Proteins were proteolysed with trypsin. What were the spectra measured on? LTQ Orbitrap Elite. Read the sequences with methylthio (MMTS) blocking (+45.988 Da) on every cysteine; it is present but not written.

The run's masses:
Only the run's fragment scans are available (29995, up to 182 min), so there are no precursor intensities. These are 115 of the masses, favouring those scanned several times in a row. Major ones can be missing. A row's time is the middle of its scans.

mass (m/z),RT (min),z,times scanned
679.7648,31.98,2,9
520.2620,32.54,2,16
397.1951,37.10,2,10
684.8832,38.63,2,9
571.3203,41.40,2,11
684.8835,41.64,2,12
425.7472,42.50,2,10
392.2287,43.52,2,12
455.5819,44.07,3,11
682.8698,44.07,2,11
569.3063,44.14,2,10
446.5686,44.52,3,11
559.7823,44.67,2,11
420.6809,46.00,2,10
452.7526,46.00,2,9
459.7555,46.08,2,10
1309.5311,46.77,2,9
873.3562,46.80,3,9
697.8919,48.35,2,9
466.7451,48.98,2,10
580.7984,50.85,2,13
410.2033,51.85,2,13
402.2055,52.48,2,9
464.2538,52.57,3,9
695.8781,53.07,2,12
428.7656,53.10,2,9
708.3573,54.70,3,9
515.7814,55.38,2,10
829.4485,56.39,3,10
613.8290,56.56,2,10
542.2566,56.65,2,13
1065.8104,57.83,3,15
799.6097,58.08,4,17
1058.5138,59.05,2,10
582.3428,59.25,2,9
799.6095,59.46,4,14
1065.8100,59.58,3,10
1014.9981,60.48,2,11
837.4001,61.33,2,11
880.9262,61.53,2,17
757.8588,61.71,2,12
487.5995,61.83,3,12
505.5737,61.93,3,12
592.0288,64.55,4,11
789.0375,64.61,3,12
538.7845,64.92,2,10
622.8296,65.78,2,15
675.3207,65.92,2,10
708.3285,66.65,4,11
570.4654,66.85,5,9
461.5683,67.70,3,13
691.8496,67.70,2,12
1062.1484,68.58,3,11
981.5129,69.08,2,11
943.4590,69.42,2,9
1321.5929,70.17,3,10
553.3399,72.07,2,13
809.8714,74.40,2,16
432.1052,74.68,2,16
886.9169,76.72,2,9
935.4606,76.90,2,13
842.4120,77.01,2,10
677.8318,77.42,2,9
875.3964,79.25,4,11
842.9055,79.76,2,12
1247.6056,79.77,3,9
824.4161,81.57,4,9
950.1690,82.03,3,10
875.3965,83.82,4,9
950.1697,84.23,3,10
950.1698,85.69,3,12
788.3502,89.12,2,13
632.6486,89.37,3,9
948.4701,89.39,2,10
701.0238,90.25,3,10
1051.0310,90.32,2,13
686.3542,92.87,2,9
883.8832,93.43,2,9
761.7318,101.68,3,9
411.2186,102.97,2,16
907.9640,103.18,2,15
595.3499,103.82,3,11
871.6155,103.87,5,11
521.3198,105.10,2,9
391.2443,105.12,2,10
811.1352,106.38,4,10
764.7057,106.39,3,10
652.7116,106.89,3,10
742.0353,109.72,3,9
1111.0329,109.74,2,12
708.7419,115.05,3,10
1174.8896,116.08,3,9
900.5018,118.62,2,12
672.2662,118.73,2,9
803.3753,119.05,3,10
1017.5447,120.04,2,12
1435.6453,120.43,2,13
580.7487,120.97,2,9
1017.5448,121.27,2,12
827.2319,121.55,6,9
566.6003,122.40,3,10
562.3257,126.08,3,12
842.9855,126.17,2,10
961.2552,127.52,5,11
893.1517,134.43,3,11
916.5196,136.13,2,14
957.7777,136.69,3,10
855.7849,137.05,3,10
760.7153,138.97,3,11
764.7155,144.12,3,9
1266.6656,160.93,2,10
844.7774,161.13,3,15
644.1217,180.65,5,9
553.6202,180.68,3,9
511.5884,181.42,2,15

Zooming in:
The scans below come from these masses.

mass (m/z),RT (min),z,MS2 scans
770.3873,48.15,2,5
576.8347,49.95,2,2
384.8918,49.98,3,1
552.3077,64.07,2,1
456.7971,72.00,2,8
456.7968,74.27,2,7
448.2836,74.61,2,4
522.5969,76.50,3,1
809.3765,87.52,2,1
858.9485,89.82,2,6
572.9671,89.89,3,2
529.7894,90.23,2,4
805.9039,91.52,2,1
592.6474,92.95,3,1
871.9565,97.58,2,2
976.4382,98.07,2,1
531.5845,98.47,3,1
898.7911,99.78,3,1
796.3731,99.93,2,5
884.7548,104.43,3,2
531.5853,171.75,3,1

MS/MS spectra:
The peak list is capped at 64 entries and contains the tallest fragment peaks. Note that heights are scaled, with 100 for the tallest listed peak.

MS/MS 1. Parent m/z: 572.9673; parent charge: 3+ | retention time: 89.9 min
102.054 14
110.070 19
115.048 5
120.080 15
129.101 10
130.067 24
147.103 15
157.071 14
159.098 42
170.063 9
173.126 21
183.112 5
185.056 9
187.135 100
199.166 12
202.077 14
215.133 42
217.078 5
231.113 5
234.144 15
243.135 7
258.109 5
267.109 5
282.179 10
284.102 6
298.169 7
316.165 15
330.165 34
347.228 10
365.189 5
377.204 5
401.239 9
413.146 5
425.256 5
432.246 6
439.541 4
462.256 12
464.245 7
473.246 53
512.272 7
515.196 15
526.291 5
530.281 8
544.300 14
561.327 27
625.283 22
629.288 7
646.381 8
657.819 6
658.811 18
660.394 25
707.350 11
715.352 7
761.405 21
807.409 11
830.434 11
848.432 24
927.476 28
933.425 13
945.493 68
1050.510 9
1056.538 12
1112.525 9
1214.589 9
Hits:
- TITLDVEPSDTIDAVK	very likely, 90%
Fragment assignments:
945.493,y(9)
473.246,y(9)++
330.165,int. TLD
927.476,y(9)-H2O
848.432,y(8)
761.405,y(7)
102.054,immonium E
544.300,b(5)
1056.538,y(10)-H2O
830.434,y(8)-H2O
129.101,y(1)-H2O
646.381,y(6)
464.245,y(9)-H2O++
432.246,y(4)
526.291,b(5)-H2O

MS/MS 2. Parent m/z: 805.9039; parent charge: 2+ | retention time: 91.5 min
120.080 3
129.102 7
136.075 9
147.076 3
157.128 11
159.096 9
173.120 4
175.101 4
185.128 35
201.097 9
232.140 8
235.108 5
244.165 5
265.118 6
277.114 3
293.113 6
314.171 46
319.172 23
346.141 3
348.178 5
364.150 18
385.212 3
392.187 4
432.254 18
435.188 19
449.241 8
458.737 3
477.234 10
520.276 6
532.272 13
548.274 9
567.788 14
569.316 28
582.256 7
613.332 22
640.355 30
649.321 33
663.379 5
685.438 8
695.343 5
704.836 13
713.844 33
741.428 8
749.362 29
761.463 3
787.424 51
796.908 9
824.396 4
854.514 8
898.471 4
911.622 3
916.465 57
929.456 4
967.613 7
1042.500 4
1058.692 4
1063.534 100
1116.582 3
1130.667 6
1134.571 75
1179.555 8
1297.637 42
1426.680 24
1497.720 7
Hits:
- IAEYAFEFAHLSGR	likely, 65%
- LAEYAFEFAHLSGR	long shot, 35%
Fragment assignments (best match):
1063.534,y(9)
1134.571,y(10)
916.465,y(8)
787.424,y(7)
314.171,b(3)
1297.637,y(11)
185.128,b(2)
649.321,y(11)++
713.844,y(12)++
640.355,y(6)
749.362,y(13)++
569.316,y(5)
1426.680,y(12)
319.172,y(3)
435.188,int. AEYA
432.254,y(4)
364.150,int. AEY
567.788,y(10)++
532.272,y(9)++
704.836,y(12)-H2O++
477.234,b(4)
548.274,b(5)
796.908,p-H2O++
136.075,immonium Y
232.140,y(2)
449.241,a(4)
1179.555,b(10)
1497.720,y(13)
293.113,int. EY
265.118,int. EY-CO
520.276,a(5)
695.343,b(6)
235.108,int. YA
1042.500,b(9)
346.141,int. AEY-H2O
458.737,y(8)++
120.080,immonium F
385.212,y(7)-H2O++

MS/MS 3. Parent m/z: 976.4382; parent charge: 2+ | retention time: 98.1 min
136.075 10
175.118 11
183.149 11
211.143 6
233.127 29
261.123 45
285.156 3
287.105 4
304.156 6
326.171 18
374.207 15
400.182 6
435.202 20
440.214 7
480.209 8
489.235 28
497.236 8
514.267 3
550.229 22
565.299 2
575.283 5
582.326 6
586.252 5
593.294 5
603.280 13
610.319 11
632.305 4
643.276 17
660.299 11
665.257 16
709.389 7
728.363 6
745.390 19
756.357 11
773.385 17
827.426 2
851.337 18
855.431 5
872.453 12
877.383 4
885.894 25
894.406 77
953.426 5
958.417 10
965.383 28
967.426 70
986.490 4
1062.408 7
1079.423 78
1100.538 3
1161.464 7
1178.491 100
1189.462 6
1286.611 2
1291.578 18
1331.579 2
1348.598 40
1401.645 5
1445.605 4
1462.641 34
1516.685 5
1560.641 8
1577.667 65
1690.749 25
Hits:
- YPIDNGIVNNWDDMER as its M+1 isotope	very likely, 90%
Fragment assignments:
1178.491,y(9)
1079.423,y(8)
894.406,y(15)++
967.426,p-NH3++
1577.667,y(13)
261.123,b(2)
1348.598,y(11)
1462.641,y(12)
233.127,a(2)
965.383,y(7)
489.235,b(4)
1690.749,y(14)
885.894,y(15)-NH3++
550.229,y(4)
435.202,y(3)
745.390,a(7)
1291.578,y(10)
326.171,int. PID
851.337,y(6)
773.385,b(7)
643.276,b(6)-NH3
665.257,y(5)
374.207,b(3)
603.280,b(5)
872.453,b(8)
660.299,b(6)
610.319,int. PIDNGI
175.118,y(1)
756.357,b(7)-NH3
183.149,int. PI-CO
136.075,immonium Y
497.236,int. PIDNG
1560.641,y(13)-NH3
440.214,int. PIDN
1161.464,y(9)-NH3
211.143,int. PI
400.182,int. IDNG
586.252,b(5)-NH3
1516.685,b(13)
855.431,b(8)-NH3
575.283,a(5)
1401.645,b(12)
1445.605,y(12)-NH3
632.305,a(6)
986.490,b(9)
285.156,int. NGI
1100.538,b(10)
1331.579,y(11)-NH3
1286.611,b(11)

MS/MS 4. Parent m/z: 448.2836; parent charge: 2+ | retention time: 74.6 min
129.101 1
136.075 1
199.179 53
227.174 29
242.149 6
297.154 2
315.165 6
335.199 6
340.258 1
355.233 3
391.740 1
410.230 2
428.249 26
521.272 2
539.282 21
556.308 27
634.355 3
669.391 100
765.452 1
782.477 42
Hits:
- ILIQLN[Ammonia-loss]AK	likely, 75%
Fragment assignments:
669.391,y(6)
199.179,a(2)
782.477,y(7)
227.174,b(2)
556.308,y(5)
428.249,y(4)
539.282,y(5)-NH3
315.165,y(3)
335.199,y(6)++
242.149,int. IQ
355.233,int. LIQ
297.154,y(3)-H2O
129.101,y(1)-H2O
765.452,y(7)-NH3
391.740,y(7)++
340.258,b(3)

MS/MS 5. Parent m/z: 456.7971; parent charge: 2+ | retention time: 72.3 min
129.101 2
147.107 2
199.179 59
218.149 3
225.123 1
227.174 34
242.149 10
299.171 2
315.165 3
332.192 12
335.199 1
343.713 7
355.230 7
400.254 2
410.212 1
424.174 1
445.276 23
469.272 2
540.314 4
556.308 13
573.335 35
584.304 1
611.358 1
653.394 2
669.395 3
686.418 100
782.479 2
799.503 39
Hits:
- ILIQLNAK	near certain, 99%
Fragment assignments:
686.418,y(6)
199.179,a(2)
799.503,y(7)
573.335,y(5)
227.174,b(2)
445.276,y(4)
556.308,y(5)-NH3
332.192,y(3)
242.149,int. IQ
355.230,int. LIQ
343.713,y(6)++
669.395,y(6)-NH3
218.149,y(2)
315.165,y(3)-NH3
469.272,int. IQLN
782.479,y(7)-NH3
400.254,y(7)++
299.171,int. LNA
129.101,y(1)-H2O
335.199,y(6)-NH3++

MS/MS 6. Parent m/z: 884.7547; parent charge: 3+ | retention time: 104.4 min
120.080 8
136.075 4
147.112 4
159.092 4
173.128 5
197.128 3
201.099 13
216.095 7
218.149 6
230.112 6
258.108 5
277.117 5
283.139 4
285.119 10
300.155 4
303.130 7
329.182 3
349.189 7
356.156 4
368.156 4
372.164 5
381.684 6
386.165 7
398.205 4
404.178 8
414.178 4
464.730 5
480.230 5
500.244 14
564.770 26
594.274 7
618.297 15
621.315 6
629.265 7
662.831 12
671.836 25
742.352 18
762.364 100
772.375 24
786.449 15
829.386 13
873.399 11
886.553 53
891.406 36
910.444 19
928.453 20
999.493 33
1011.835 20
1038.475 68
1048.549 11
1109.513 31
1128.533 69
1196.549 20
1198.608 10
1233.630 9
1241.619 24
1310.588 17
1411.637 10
Hits:
- AYHEQLSVAEITNSAFEPANMMAK	near certain, 99%
Fragment assignments:
762.364,y(7)
1128.533,b(10)
1038.475,y(9)
891.406,y(8)
999.493,b(9)
1109.513,y(10)
564.770,b(10)++
671.836,b(12)++
1241.619,b(11)
772.375,b(14)++
1196.549,y(11)
928.453,b(8)
910.444,b(8)-H2O
742.352,b(6)
1310.588,y(12)
500.244,b(9)++
829.386,b(7)
662.831,b(12)-H2O++
873.399,y(8)-H2O
1411.637,y(13)
285.119,int. TNS-H2O
120.080,immonium F
303.130,int. TNS
349.189,y(3)
594.274,y(5)
629.265,b(5)
230.112,int. EQ-CO
218.149,y(2)
381.684,y(7)++
621.315,b(11)++
464.730,b(8)++
480.230,y(4)
277.117,int. FE
372.164,b(3)
258.108,int. EQ
414.178,int. PANM
136.075,immonium Y
300.155,int. VAE
283.139,int. PAN
147.112,y(1)
329.182,int. QLS

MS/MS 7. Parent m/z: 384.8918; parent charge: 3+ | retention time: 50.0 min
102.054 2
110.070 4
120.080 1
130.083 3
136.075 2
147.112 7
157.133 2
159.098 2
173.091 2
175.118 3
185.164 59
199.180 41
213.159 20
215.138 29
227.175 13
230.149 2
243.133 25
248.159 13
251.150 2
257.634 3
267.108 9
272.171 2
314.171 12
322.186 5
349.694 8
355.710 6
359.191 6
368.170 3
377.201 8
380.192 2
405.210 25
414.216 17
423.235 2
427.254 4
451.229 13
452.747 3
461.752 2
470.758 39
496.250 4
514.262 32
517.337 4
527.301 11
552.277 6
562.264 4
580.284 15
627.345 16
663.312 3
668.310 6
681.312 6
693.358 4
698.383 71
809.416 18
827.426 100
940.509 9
Hits:
- VLIEAIHETK	near certain, 99%
Fragment assignments:
827.426,y(7)
698.383,y(6)
185.164,a(2)
199.180,int. LI-CO
470.758,y(8)++
514.262,y(4)
215.138,int. IE-CO
243.133,int. IE
405.210,y(7)-H2O++
213.159,b(2)
809.416,y(7)-H2O
414.216,y(7)++
627.345,y(5)
451.229,int. EAIH
227.175,int. LI
248.159,y(2)
314.171,y(5)++
527.301,y(9)++
940.509,y(8)
267.108,int. HE
377.201,y(3)
349.694,y(6)++
147.112,y(1)
359.191,y(3)-H2O
322.186,int. AIH
110.070,immonium H
496.250,y(4)-H2O
427.254,int. LIEA
257.634,y(4)++
380.192,int. IHE
461.752,y(8)-H2O++
251.150,int. IH
102.054,immonium E
230.149,y(2)-H2O

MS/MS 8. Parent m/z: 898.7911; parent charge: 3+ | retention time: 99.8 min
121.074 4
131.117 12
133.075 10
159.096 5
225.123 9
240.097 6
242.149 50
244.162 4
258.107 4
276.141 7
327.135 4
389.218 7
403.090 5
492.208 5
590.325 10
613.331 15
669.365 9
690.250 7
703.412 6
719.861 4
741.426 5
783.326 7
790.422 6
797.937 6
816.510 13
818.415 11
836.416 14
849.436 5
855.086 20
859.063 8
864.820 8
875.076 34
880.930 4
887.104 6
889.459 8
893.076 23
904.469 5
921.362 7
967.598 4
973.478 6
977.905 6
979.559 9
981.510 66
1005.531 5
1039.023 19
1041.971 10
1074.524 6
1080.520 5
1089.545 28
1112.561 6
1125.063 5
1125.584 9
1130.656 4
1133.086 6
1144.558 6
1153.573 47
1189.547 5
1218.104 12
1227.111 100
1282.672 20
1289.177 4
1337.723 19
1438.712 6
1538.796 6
Hits:
- IQFGATDPIDVVHQVTHPDNTYVK	very likely, 90%
Fragment assignments:
1227.111,y(22)++
981.510,y(17)++
242.149,b(2)
1153.573,y(21)++
1089.545,y(19)++
1039.023,y(18)++
836.416,y(7)
1218.104,y(22)-H2O++
818.415,y(7)-H2O
225.123,b(2)-NH3
389.218,b(3)
1438.712,y(12)
973.478,y(8)
1074.524,y(9)
1125.063,y(20)++
719.861,y(12)++

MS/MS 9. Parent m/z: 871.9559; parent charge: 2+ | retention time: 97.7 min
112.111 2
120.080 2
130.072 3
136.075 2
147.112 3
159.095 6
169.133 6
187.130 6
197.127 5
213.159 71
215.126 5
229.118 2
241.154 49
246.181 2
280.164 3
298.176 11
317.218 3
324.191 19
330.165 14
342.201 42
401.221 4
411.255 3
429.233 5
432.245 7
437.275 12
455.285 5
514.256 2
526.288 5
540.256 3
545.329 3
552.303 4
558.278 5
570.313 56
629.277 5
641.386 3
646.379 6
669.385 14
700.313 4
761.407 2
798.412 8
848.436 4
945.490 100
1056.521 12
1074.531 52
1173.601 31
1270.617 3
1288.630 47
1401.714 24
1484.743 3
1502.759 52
Against scan 1, the neutral mass is about 26.02 Da heavier. Recurring here: that scan's y(4), y(6), y(7), y(8) and y(9). Shifted by that mass: scan 1's b(5) to 570.313.
Hits:
- [Delta:H(2)C(2)]-TITLDVEPSDTIDAVK	likely, 70%
Fragment assignments:
945.490,y(9)
213.159,a(2)
570.313,b(5)
1074.531,y(10)
1502.759,y(14)
241.154,b(2)
1288.630,y(12)
342.201,b(3)
1173.601,y(11)
1401.714,y(13)
324.191,b(3)-H2O
330.165,int. TLD
669.385,b(6)
437.275,b(4)-H2O
1056.521,y(10)-H2O
432.245,y(4)
646.379,y(6)
629.277,int. PSDTID
429.233,int. TLDV
455.285,b(4)
552.303,b(5)-H2O
848.436,y(8)
147.112,y(1)
641.386,a(6)
1484.743,y(14)-H2O
1270.617,y(12)-H2O
317.218,y(3)
545.329,y(5)
246.181,y(2)
761.407,y(7)
229.118,int. LD

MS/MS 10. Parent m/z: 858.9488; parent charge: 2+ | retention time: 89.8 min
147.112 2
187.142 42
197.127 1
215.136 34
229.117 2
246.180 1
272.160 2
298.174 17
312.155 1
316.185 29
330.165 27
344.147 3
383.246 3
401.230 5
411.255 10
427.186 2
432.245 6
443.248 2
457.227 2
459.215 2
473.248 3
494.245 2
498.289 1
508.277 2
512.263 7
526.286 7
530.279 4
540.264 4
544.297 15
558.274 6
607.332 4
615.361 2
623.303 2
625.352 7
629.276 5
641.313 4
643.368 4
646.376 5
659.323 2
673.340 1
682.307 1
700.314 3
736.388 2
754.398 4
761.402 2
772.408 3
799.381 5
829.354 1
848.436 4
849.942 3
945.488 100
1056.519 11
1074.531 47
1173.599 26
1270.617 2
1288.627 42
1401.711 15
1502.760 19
Same neutral mass as scan 1, in a different charge state and at about the same time. The peaks in common include scan 1's b(5), y(4), y(6), y(7), y(8), y(9) and y(9)++.
Hits:
- TITLDVEPSDTIDAVK	near certain, 99%
Fragment assignments:
945.488,y(9)
1074.531,y(10)
187.142,a(2)
1288.627,y(12)
215.136,b(2)
316.185,b(3)
330.165,int. TLD
1173.599,y(11)
1502.760,y(14)
298.174,b(3)-H2O
1401.711,y(13)
544.297,b(5)
1056.519,y(10)-H2O
526.286,b(5)-H2O
625.352,b(6)-H2O
432.245,y(4)
646.376,y(6)
629.276,int. PSDTID
643.368,b(6)
754.398,b(7)-H2O
848.436,y(8)
344.147,int. DVE
473.248,y(9)++
772.408,b(7)
849.942,p-H2O++
229.117,int. LD
1270.617,y(12)-H2O
457.227,int. LDVE
761.402,y(7)
147.112,y(1)
443.248,int. ITLD
312.155,int. TLD-H2O
246.180,y(2)
197.127,b(2)-H2O

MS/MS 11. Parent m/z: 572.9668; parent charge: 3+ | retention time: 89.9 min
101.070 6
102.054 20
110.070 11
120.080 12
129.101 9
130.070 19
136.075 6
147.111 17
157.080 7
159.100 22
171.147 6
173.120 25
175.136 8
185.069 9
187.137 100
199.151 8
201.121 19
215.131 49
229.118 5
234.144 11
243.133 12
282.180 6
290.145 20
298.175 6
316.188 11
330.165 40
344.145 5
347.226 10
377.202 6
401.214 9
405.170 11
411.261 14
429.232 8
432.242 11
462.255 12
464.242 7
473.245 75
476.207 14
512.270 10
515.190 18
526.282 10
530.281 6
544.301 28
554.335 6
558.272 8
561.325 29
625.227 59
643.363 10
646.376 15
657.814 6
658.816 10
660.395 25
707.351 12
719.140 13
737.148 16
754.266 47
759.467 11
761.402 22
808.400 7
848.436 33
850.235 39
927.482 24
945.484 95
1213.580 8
Same precursor as scan 1 and at about the same time. The peaks in common include that scan's b(5), y(4), y(6), y(7), y(8), y(9) and y(9)++.
Hits:
- TITLDVEPSDTIDAVK	near certain, 99%
Fragment assignments:
945.484,y(9)
473.245,y(9)++
330.165,int. TLD
848.436,y(8)
544.301,b(5)
927.482,y(9)-H2O
761.402,y(7)
102.054,immonium E
147.111,y(1)
646.376,y(6)
411.261,b(4)-H2O
316.188,b(3)
432.242,y(4)
526.282,b(5)-H2O
643.363,b(6)
129.101,y(1)-H2O
429.232,int. TLDV
464.242,y(9)-H2O++
298.175,b(3)-H2O
344.145,int. DVE

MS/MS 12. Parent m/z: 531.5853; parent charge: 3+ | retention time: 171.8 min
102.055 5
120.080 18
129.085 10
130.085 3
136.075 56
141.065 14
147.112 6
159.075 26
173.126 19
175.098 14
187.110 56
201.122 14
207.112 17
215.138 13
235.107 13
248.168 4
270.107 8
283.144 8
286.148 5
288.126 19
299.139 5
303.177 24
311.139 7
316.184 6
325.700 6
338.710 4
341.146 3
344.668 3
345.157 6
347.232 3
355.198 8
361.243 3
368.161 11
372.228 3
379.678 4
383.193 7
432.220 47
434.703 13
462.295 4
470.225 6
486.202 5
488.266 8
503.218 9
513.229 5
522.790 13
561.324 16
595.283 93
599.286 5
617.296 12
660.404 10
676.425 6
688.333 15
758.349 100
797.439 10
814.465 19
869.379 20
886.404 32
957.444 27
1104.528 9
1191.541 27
Hits:
- GETISFAQYYEQR as its M+1 isotope	near certain, 98%
Fragment assignments:
758.349,y(5)
595.283,y(4)
136.075,immonium Y
432.220,y(3)
886.404,y(6)
957.444,y(7)
1191.541,y(9)
159.075,a(2)
303.177,y(2)
869.379,y(6)-NH3
120.080,immonium F
207.112,int. SF-CO
688.333,b(7)-H2O
201.122,int. IS
235.107,int. SF
215.138,int. TI
434.703,y(6)-H2O++
617.296,b(6)-H2O
270.107,b(3)-H2O
383.193,b(4)-H2O
470.225,b(5)-H2O
102.055,immonium E
286.148,y(2)-NH3
379.678,y(5)++

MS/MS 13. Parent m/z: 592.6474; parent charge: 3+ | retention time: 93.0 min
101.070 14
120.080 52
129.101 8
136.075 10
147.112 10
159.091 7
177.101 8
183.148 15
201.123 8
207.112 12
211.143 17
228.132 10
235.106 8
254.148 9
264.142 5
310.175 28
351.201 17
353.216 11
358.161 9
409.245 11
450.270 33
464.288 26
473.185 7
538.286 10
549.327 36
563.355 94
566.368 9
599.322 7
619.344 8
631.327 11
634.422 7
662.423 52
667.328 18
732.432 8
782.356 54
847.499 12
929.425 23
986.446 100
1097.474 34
Hits:
- IPPGVVVQGFDEEVYK	near certain, 99%
Fragment assignments:
986.446,y(8)
563.355,b(6)
782.356,y(6)
662.423,b(7)
120.080,immonium F
1097.474,y(9)-NH3
450.270,int. PPGVV
310.175,y(2)
464.288,b(5)
929.425,y(7)
667.328,y(5)
351.201,int. PPGV
211.143,b(2)
183.148,a(2)
101.070,immonium Q
847.499,b(9)
353.216,int. PGVV
409.245,y(3)
538.286,y(4)
136.075,immonium Y
147.112,y(1)
228.132,int. VQ
254.148,int. PGV
358.161,int. EEV
129.101,y(1)-H2O
473.185,int. DEEV

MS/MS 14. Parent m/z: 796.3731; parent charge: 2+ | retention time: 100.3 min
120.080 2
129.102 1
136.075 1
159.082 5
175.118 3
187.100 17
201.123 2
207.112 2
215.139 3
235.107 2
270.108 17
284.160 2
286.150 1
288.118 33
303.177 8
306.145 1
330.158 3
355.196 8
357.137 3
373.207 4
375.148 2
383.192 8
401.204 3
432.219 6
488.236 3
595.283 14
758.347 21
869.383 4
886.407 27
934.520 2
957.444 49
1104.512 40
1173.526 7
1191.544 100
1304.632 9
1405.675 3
Hits:
- GETISFAQYYEQR	near certain, 99%
Fragment assignments:
1191.544,y(9)
957.444,y(7)
1104.512,y(8)
288.118,b(3)
886.407,y(6)
758.347,y(5)
270.108,b(3)-H2O
595.283,y(4)
1304.632,y(10)
383.192,b(4)-H2O
303.177,y(2)
1173.526,y(9)-H2O
432.219,y(3)
373.207,a(4)
869.383,y(6)-NH3
1405.675,y(11)
488.236,b(5)
215.139,int. TI
175.118,y(1)
401.204,b(4)
207.112,int. SF-CO
235.107,int. SF
201.123,int. IS
120.080,immonium F
306.145,int. SFA
136.075,immonium Y
286.150,y(2)-NH3

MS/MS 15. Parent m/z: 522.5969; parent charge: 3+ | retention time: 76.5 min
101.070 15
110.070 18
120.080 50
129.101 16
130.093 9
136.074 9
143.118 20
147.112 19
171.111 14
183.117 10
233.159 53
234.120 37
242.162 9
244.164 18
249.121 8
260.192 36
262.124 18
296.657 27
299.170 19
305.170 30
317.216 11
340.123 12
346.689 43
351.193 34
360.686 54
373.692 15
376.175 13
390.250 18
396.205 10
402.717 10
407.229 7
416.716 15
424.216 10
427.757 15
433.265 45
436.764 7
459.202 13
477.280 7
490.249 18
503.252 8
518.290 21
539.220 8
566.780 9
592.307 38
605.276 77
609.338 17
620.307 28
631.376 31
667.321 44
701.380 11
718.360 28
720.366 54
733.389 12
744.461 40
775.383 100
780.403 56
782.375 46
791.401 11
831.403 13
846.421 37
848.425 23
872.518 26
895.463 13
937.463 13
Hits:
- [Delta:H(2)C(2)]-IIHSDQAGLDDDIK	likely, 75%
Fragment assignments:
775.383,y(7)
605.276,y(5)
360.686,b(6)++
720.366,b(6)
592.307,b(5)
846.421,y(8)
718.360,y(6)
296.657,b(5)++
848.425,b(8)
147.112,y(1)
110.070,immonium H
390.250,b(3)
490.249,y(4)
129.101,y(1)-H2O
101.070,immonium Q
831.403,b(8)-NH3
340.123,int. HSD
791.401,b(7)
396.205,b(7)++
477.280,b(4)

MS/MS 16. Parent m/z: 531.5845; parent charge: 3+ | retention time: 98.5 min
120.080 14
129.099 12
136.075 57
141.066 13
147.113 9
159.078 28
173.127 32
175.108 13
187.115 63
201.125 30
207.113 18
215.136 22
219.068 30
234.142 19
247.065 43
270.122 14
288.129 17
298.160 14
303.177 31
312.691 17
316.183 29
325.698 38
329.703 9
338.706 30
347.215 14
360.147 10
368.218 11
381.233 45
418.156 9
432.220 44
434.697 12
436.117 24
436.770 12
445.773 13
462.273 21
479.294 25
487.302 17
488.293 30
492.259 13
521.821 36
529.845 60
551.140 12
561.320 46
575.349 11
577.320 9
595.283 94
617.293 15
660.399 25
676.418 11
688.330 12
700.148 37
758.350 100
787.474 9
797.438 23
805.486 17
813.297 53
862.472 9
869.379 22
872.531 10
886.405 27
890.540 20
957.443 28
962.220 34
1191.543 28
Hits:
- GETISFAQYYEQR as its M+1 isotope	near certain, 98%
Fragment assignments:
758.350,y(5)
595.283,y(4)
136.075,immonium Y
432.220,y(3)
303.177,y(2)
957.443,y(7)
159.078,a(2)
1191.543,y(9)
886.405,y(6)
869.379,y(6)-NH3
617.293,b(6)-H2O
120.080,immonium F
434.697,y(6)-H2O++
688.330,b(7)-H2O

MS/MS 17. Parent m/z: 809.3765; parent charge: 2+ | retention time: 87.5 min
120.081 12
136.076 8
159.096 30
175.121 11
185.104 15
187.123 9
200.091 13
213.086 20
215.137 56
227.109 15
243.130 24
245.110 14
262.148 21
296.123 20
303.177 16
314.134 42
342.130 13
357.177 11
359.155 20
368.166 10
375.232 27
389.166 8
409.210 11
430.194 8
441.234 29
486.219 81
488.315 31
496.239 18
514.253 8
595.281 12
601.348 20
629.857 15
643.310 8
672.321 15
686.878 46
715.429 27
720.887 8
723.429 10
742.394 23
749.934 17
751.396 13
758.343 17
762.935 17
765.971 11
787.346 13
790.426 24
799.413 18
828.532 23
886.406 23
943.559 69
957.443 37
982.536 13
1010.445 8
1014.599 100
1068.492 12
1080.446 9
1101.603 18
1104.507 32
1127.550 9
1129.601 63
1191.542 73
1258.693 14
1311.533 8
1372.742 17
Relative to scan 14, this peptide measures about 26.01 Da heavier. The peaks in common include scan 14's y(1), y(2), y(4), y(5), y(6), y(7), y(8) and y(9). Moved by the same mass: that scan's b(3) to 314.134, b(5) to 514.253.
Hits:
- [Delta:H(2)C(2)]-GETISFAQYYEQR	very likely, 85%
Fragment assignments:
1191.542,y(9)
314.134,b(3)
957.443,y(7)
1104.507,y(8)
886.406,y(6)
296.123,b(3)-H2O
213.086,b(2)
496.239,b(5)-H2O
758.343,y(5)
303.177,y(2)
595.281,y(4)
120.081,immonium F
175.121,y(1)
409.210,b(4)-H2O
136.076,immonium Y
514.253,b(5)
643.310,b(6)-H2O

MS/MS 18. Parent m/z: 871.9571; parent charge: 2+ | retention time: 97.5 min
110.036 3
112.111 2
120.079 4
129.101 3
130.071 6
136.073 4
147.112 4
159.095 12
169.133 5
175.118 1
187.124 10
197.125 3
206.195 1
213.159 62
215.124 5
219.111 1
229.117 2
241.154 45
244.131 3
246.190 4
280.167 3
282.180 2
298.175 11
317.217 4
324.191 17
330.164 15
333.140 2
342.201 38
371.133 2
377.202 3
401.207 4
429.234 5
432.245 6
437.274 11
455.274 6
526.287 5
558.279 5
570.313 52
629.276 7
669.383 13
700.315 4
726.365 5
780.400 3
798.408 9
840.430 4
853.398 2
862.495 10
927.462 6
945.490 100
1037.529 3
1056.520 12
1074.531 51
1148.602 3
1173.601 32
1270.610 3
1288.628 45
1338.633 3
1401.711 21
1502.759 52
Relative to scan 10, the neutral mass is about 26.02 Da heavier. The peaks in common include scan 10's y(1), y(4), y(9), y(10), y(11), y(12), y(13) and y(14). Moved by the same mass: that scan's b(2) to 241.154, b(3) to 342.201, b(5) to 570.313, b(6) to 669.383.
Hits:
- [Delta:H(2)C(2)]-TITLDVEPSDTIDAVK	likely, 80%
Fragment assignments:
945.490,y(9)
213.159,a(2)
1502.759,y(14)
570.313,b(5)
1074.531,y(10)
1288.628,y(12)
241.154,b(2)
342.201,b(3)
1173.601,y(11)
1401.711,y(13)
324.191,b(3)-H2O
330.164,int. TLD
669.383,b(6)
1056.520,y(10)-H2O
437.274,b(4)-H2O
629.276,int. PSDTID
432.245,y(4)
429.234,int. TLDV
147.112,y(1)
317.217,y(3)
129.101,y(1)-H2O
1270.610,y(12)-H2O
229.117,int. LD

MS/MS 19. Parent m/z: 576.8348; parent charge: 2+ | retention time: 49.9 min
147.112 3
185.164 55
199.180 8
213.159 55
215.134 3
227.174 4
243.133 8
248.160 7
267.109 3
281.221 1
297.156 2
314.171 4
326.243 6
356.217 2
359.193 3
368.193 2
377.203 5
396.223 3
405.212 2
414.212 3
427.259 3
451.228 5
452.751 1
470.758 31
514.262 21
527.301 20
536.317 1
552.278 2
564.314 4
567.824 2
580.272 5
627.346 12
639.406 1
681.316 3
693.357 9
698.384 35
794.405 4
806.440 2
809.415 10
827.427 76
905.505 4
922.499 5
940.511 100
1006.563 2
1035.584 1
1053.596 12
Same neutral mass as scan 7, at another charge and at about the same time. Shared peaks include that scan's y(4), y(5), y(6), y(7), y(7)++, y(8), y(8)++ and y(9)++.
Hits:
- VLIEAIHETK	near certain, 99%
Fragment assignments:
940.511,y(8)
827.427,y(7)
185.164,a(2)
213.159,b(2)
698.384,y(6)
470.758,y(8)++
514.262,y(4)
527.301,y(9)++
1053.596,y(9)
627.346,y(5)
809.415,y(7)-H2O
199.180,int. LI-CO
243.133,int. IE
248.160,y(2)
326.243,b(3)
922.499,y(8)-H2O
451.228,int. EAIH
377.203,y(3)
905.505,b(8)
314.171,int. IEA
227.174,int. LI
414.212,y(7)++
267.109,int. HE
147.112,y(1)
359.193,y(3)-H2O
405.212,y(7)-H2O++
356.217,int. LIE
567.824,p-H2O++
1006.563,b(9)
639.406,b(6)
1035.584,y(9)-H2O

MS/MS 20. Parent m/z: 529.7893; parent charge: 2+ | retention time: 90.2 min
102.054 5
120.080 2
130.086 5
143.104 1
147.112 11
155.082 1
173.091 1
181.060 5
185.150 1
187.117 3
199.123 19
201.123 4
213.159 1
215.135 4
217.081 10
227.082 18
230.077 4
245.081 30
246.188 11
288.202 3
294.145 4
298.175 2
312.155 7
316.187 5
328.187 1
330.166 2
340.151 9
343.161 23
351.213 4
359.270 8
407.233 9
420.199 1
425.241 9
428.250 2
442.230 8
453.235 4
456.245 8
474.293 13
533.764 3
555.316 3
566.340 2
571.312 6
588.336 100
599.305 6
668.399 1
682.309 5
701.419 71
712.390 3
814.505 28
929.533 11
Hits:
- EDLINDLVK	near certain, 99%
Fragment assignments:
588.336,y(5)
701.419,y(6)
814.505,y(7)
343.161,int. IND
474.293,y(4)
147.112,y(1)
929.533,y(8)
217.081,a(2)
340.151,b(3)-H2O
456.245,int. DLIN
442.230,int. NDLV
359.270,y(3)
571.312,y(5)-NH3
682.309,b(6)-H2O
102.054,a(1)
130.086,y(1)-NH3
453.235,b(4)-H2O
230.077,int. ND
351.213,y(6)++
330.166,a(3)
328.187,int. DLV
213.159,int. LV

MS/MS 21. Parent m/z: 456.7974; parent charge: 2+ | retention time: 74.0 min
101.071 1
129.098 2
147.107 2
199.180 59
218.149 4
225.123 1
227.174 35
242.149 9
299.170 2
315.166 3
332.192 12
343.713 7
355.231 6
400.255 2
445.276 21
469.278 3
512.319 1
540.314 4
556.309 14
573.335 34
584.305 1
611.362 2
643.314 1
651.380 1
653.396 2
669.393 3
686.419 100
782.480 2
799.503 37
The same precursor as scan 5, but 2 min later. Recurring here: scan 5's y(2), y(3), y(4), y(5), y(6), y(6)++, y(7) and y(7)++.
Hits:
- ILIQLNAK	near certain, 99%
Fragment assignments:
686.419,y(6)
199.180,a(2)
799.503,y(7)
227.174,b(2)
573.335,y(5)
445.276,y(4)
556.309,y(5)-NH3
332.192,y(3)
242.149,int. IQ
343.713,y(6)++
355.231,int. LIQ
218.149,y(2)
669.393,y(6)-NH3
315.166,y(3)-NH3
469.278,int. IQLN
299.170,int. LNA
782.480,y(7)-NH3
400.255,y(7)++
101.071,immonium Q

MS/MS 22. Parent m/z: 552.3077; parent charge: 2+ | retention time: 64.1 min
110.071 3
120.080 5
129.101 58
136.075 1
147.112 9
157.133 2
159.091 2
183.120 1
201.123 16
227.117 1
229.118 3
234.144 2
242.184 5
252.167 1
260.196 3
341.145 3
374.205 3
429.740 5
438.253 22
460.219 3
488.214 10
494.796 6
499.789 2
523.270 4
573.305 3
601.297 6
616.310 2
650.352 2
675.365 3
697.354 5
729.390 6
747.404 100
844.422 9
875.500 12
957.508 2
Hits:
- DIKPENFIK	near certain, 99%
Fragment assignments:
747.404,y(6)
129.101,y(1)-H2O
438.253,y(7)++
201.123,a(2)
875.500,y(7)
488.214,int. PENF
844.422,b(7)
147.112,y(1)
494.796,y(8)++
601.297,int. PENFI
729.390,y(6)-H2O
697.354,b(6)
120.080,immonium F
429.740,y(7)-NH3++
242.184,y(2)-H2O
260.196,y(2)
341.145,int. PEN
374.205,y(6)++
229.118,b(2)
957.508,b(8)
650.352,y(5)

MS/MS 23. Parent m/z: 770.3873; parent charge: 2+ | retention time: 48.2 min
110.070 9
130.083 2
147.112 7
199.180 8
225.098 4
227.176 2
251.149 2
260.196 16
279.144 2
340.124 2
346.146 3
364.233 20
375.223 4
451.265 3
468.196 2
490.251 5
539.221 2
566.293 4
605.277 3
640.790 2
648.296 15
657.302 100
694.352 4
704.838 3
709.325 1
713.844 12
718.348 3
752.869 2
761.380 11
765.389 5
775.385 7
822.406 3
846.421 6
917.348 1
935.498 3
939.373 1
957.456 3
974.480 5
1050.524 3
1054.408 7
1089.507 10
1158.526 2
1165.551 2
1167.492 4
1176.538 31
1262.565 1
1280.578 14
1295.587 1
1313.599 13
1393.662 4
Hits:
- IIHSDQAGLDDDIK	near certain, 99%
Fragment assignments:
657.302,y(12)++
1176.538,y(11)
364.233,b(3)
260.196,y(2)
648.296,y(12)-H2O++
1280.578,b(12)
1313.599,y(12)
713.844,y(13)++
761.380,p-H2O++
1089.507,y(10)
110.070,immonium H
199.180,a(2)
147.112,y(1)
775.385,y(7)
846.421,y(8)
765.389,b(7)
490.251,y(4)
974.480,y(9)
694.352,b(6)
225.098,int. HS
566.293,b(5)
1393.662,b(13)
375.223,y(3)
451.265,b(4)
605.277,y(5)
704.838,y(13)-H2O++
957.456,y(9)-NH3
935.498,b(9)
1050.524,b(10)
822.406,b(8)
340.124,int. HSD
227.176,b(2)
1165.551,b(11)
640.790,b(12)++
251.149,int. IH
1158.526,y(11)-H2O
1262.565,b(12)-H2O
1295.587,y(12)-H2O

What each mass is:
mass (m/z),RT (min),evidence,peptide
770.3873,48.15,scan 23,IIHSDQAGLDDDIK
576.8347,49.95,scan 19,VLIEAIHETK
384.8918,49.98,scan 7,VLIEAIHETK
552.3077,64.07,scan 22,DIKPENFIK
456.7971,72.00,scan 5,ILIQLNAK
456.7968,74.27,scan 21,ILIQLNAK
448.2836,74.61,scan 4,ILIQLN[Ammonia-loss]AK (uncertain)
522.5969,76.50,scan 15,[Delta:H(2)C(2)]-IIHSDQAGLDDDIK (uncertain)
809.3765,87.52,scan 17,[Delta:H(2)C(2)]-GETISFAQYYEQR
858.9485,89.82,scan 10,TITLDVEPSDTIDAVK
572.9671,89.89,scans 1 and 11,TITLDVEPSDTIDAVK
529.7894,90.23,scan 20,EDLINDLVK
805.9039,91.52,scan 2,IAEYAFEFAHLSGR (I or L uncertain)
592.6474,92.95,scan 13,IPPGVVVQGFDEEVYK
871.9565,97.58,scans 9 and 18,[Delta:H(2)C(2)]-TITLDVEPSDTIDAVK (uncertain)
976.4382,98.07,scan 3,YPIDNGIVNNWDDMER as its M+1 isotope
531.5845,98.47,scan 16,GETISFAQYYEQR as its M+1 isotope
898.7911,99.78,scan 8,IQFGATDPIDVVHQVTHPDNTYVK
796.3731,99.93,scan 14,GETISFAQYYEQR
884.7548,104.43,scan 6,AYHEQLSVAEITNSAFEPANMMAK
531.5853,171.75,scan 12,GETISFAQYYEQR as its M+1 isotope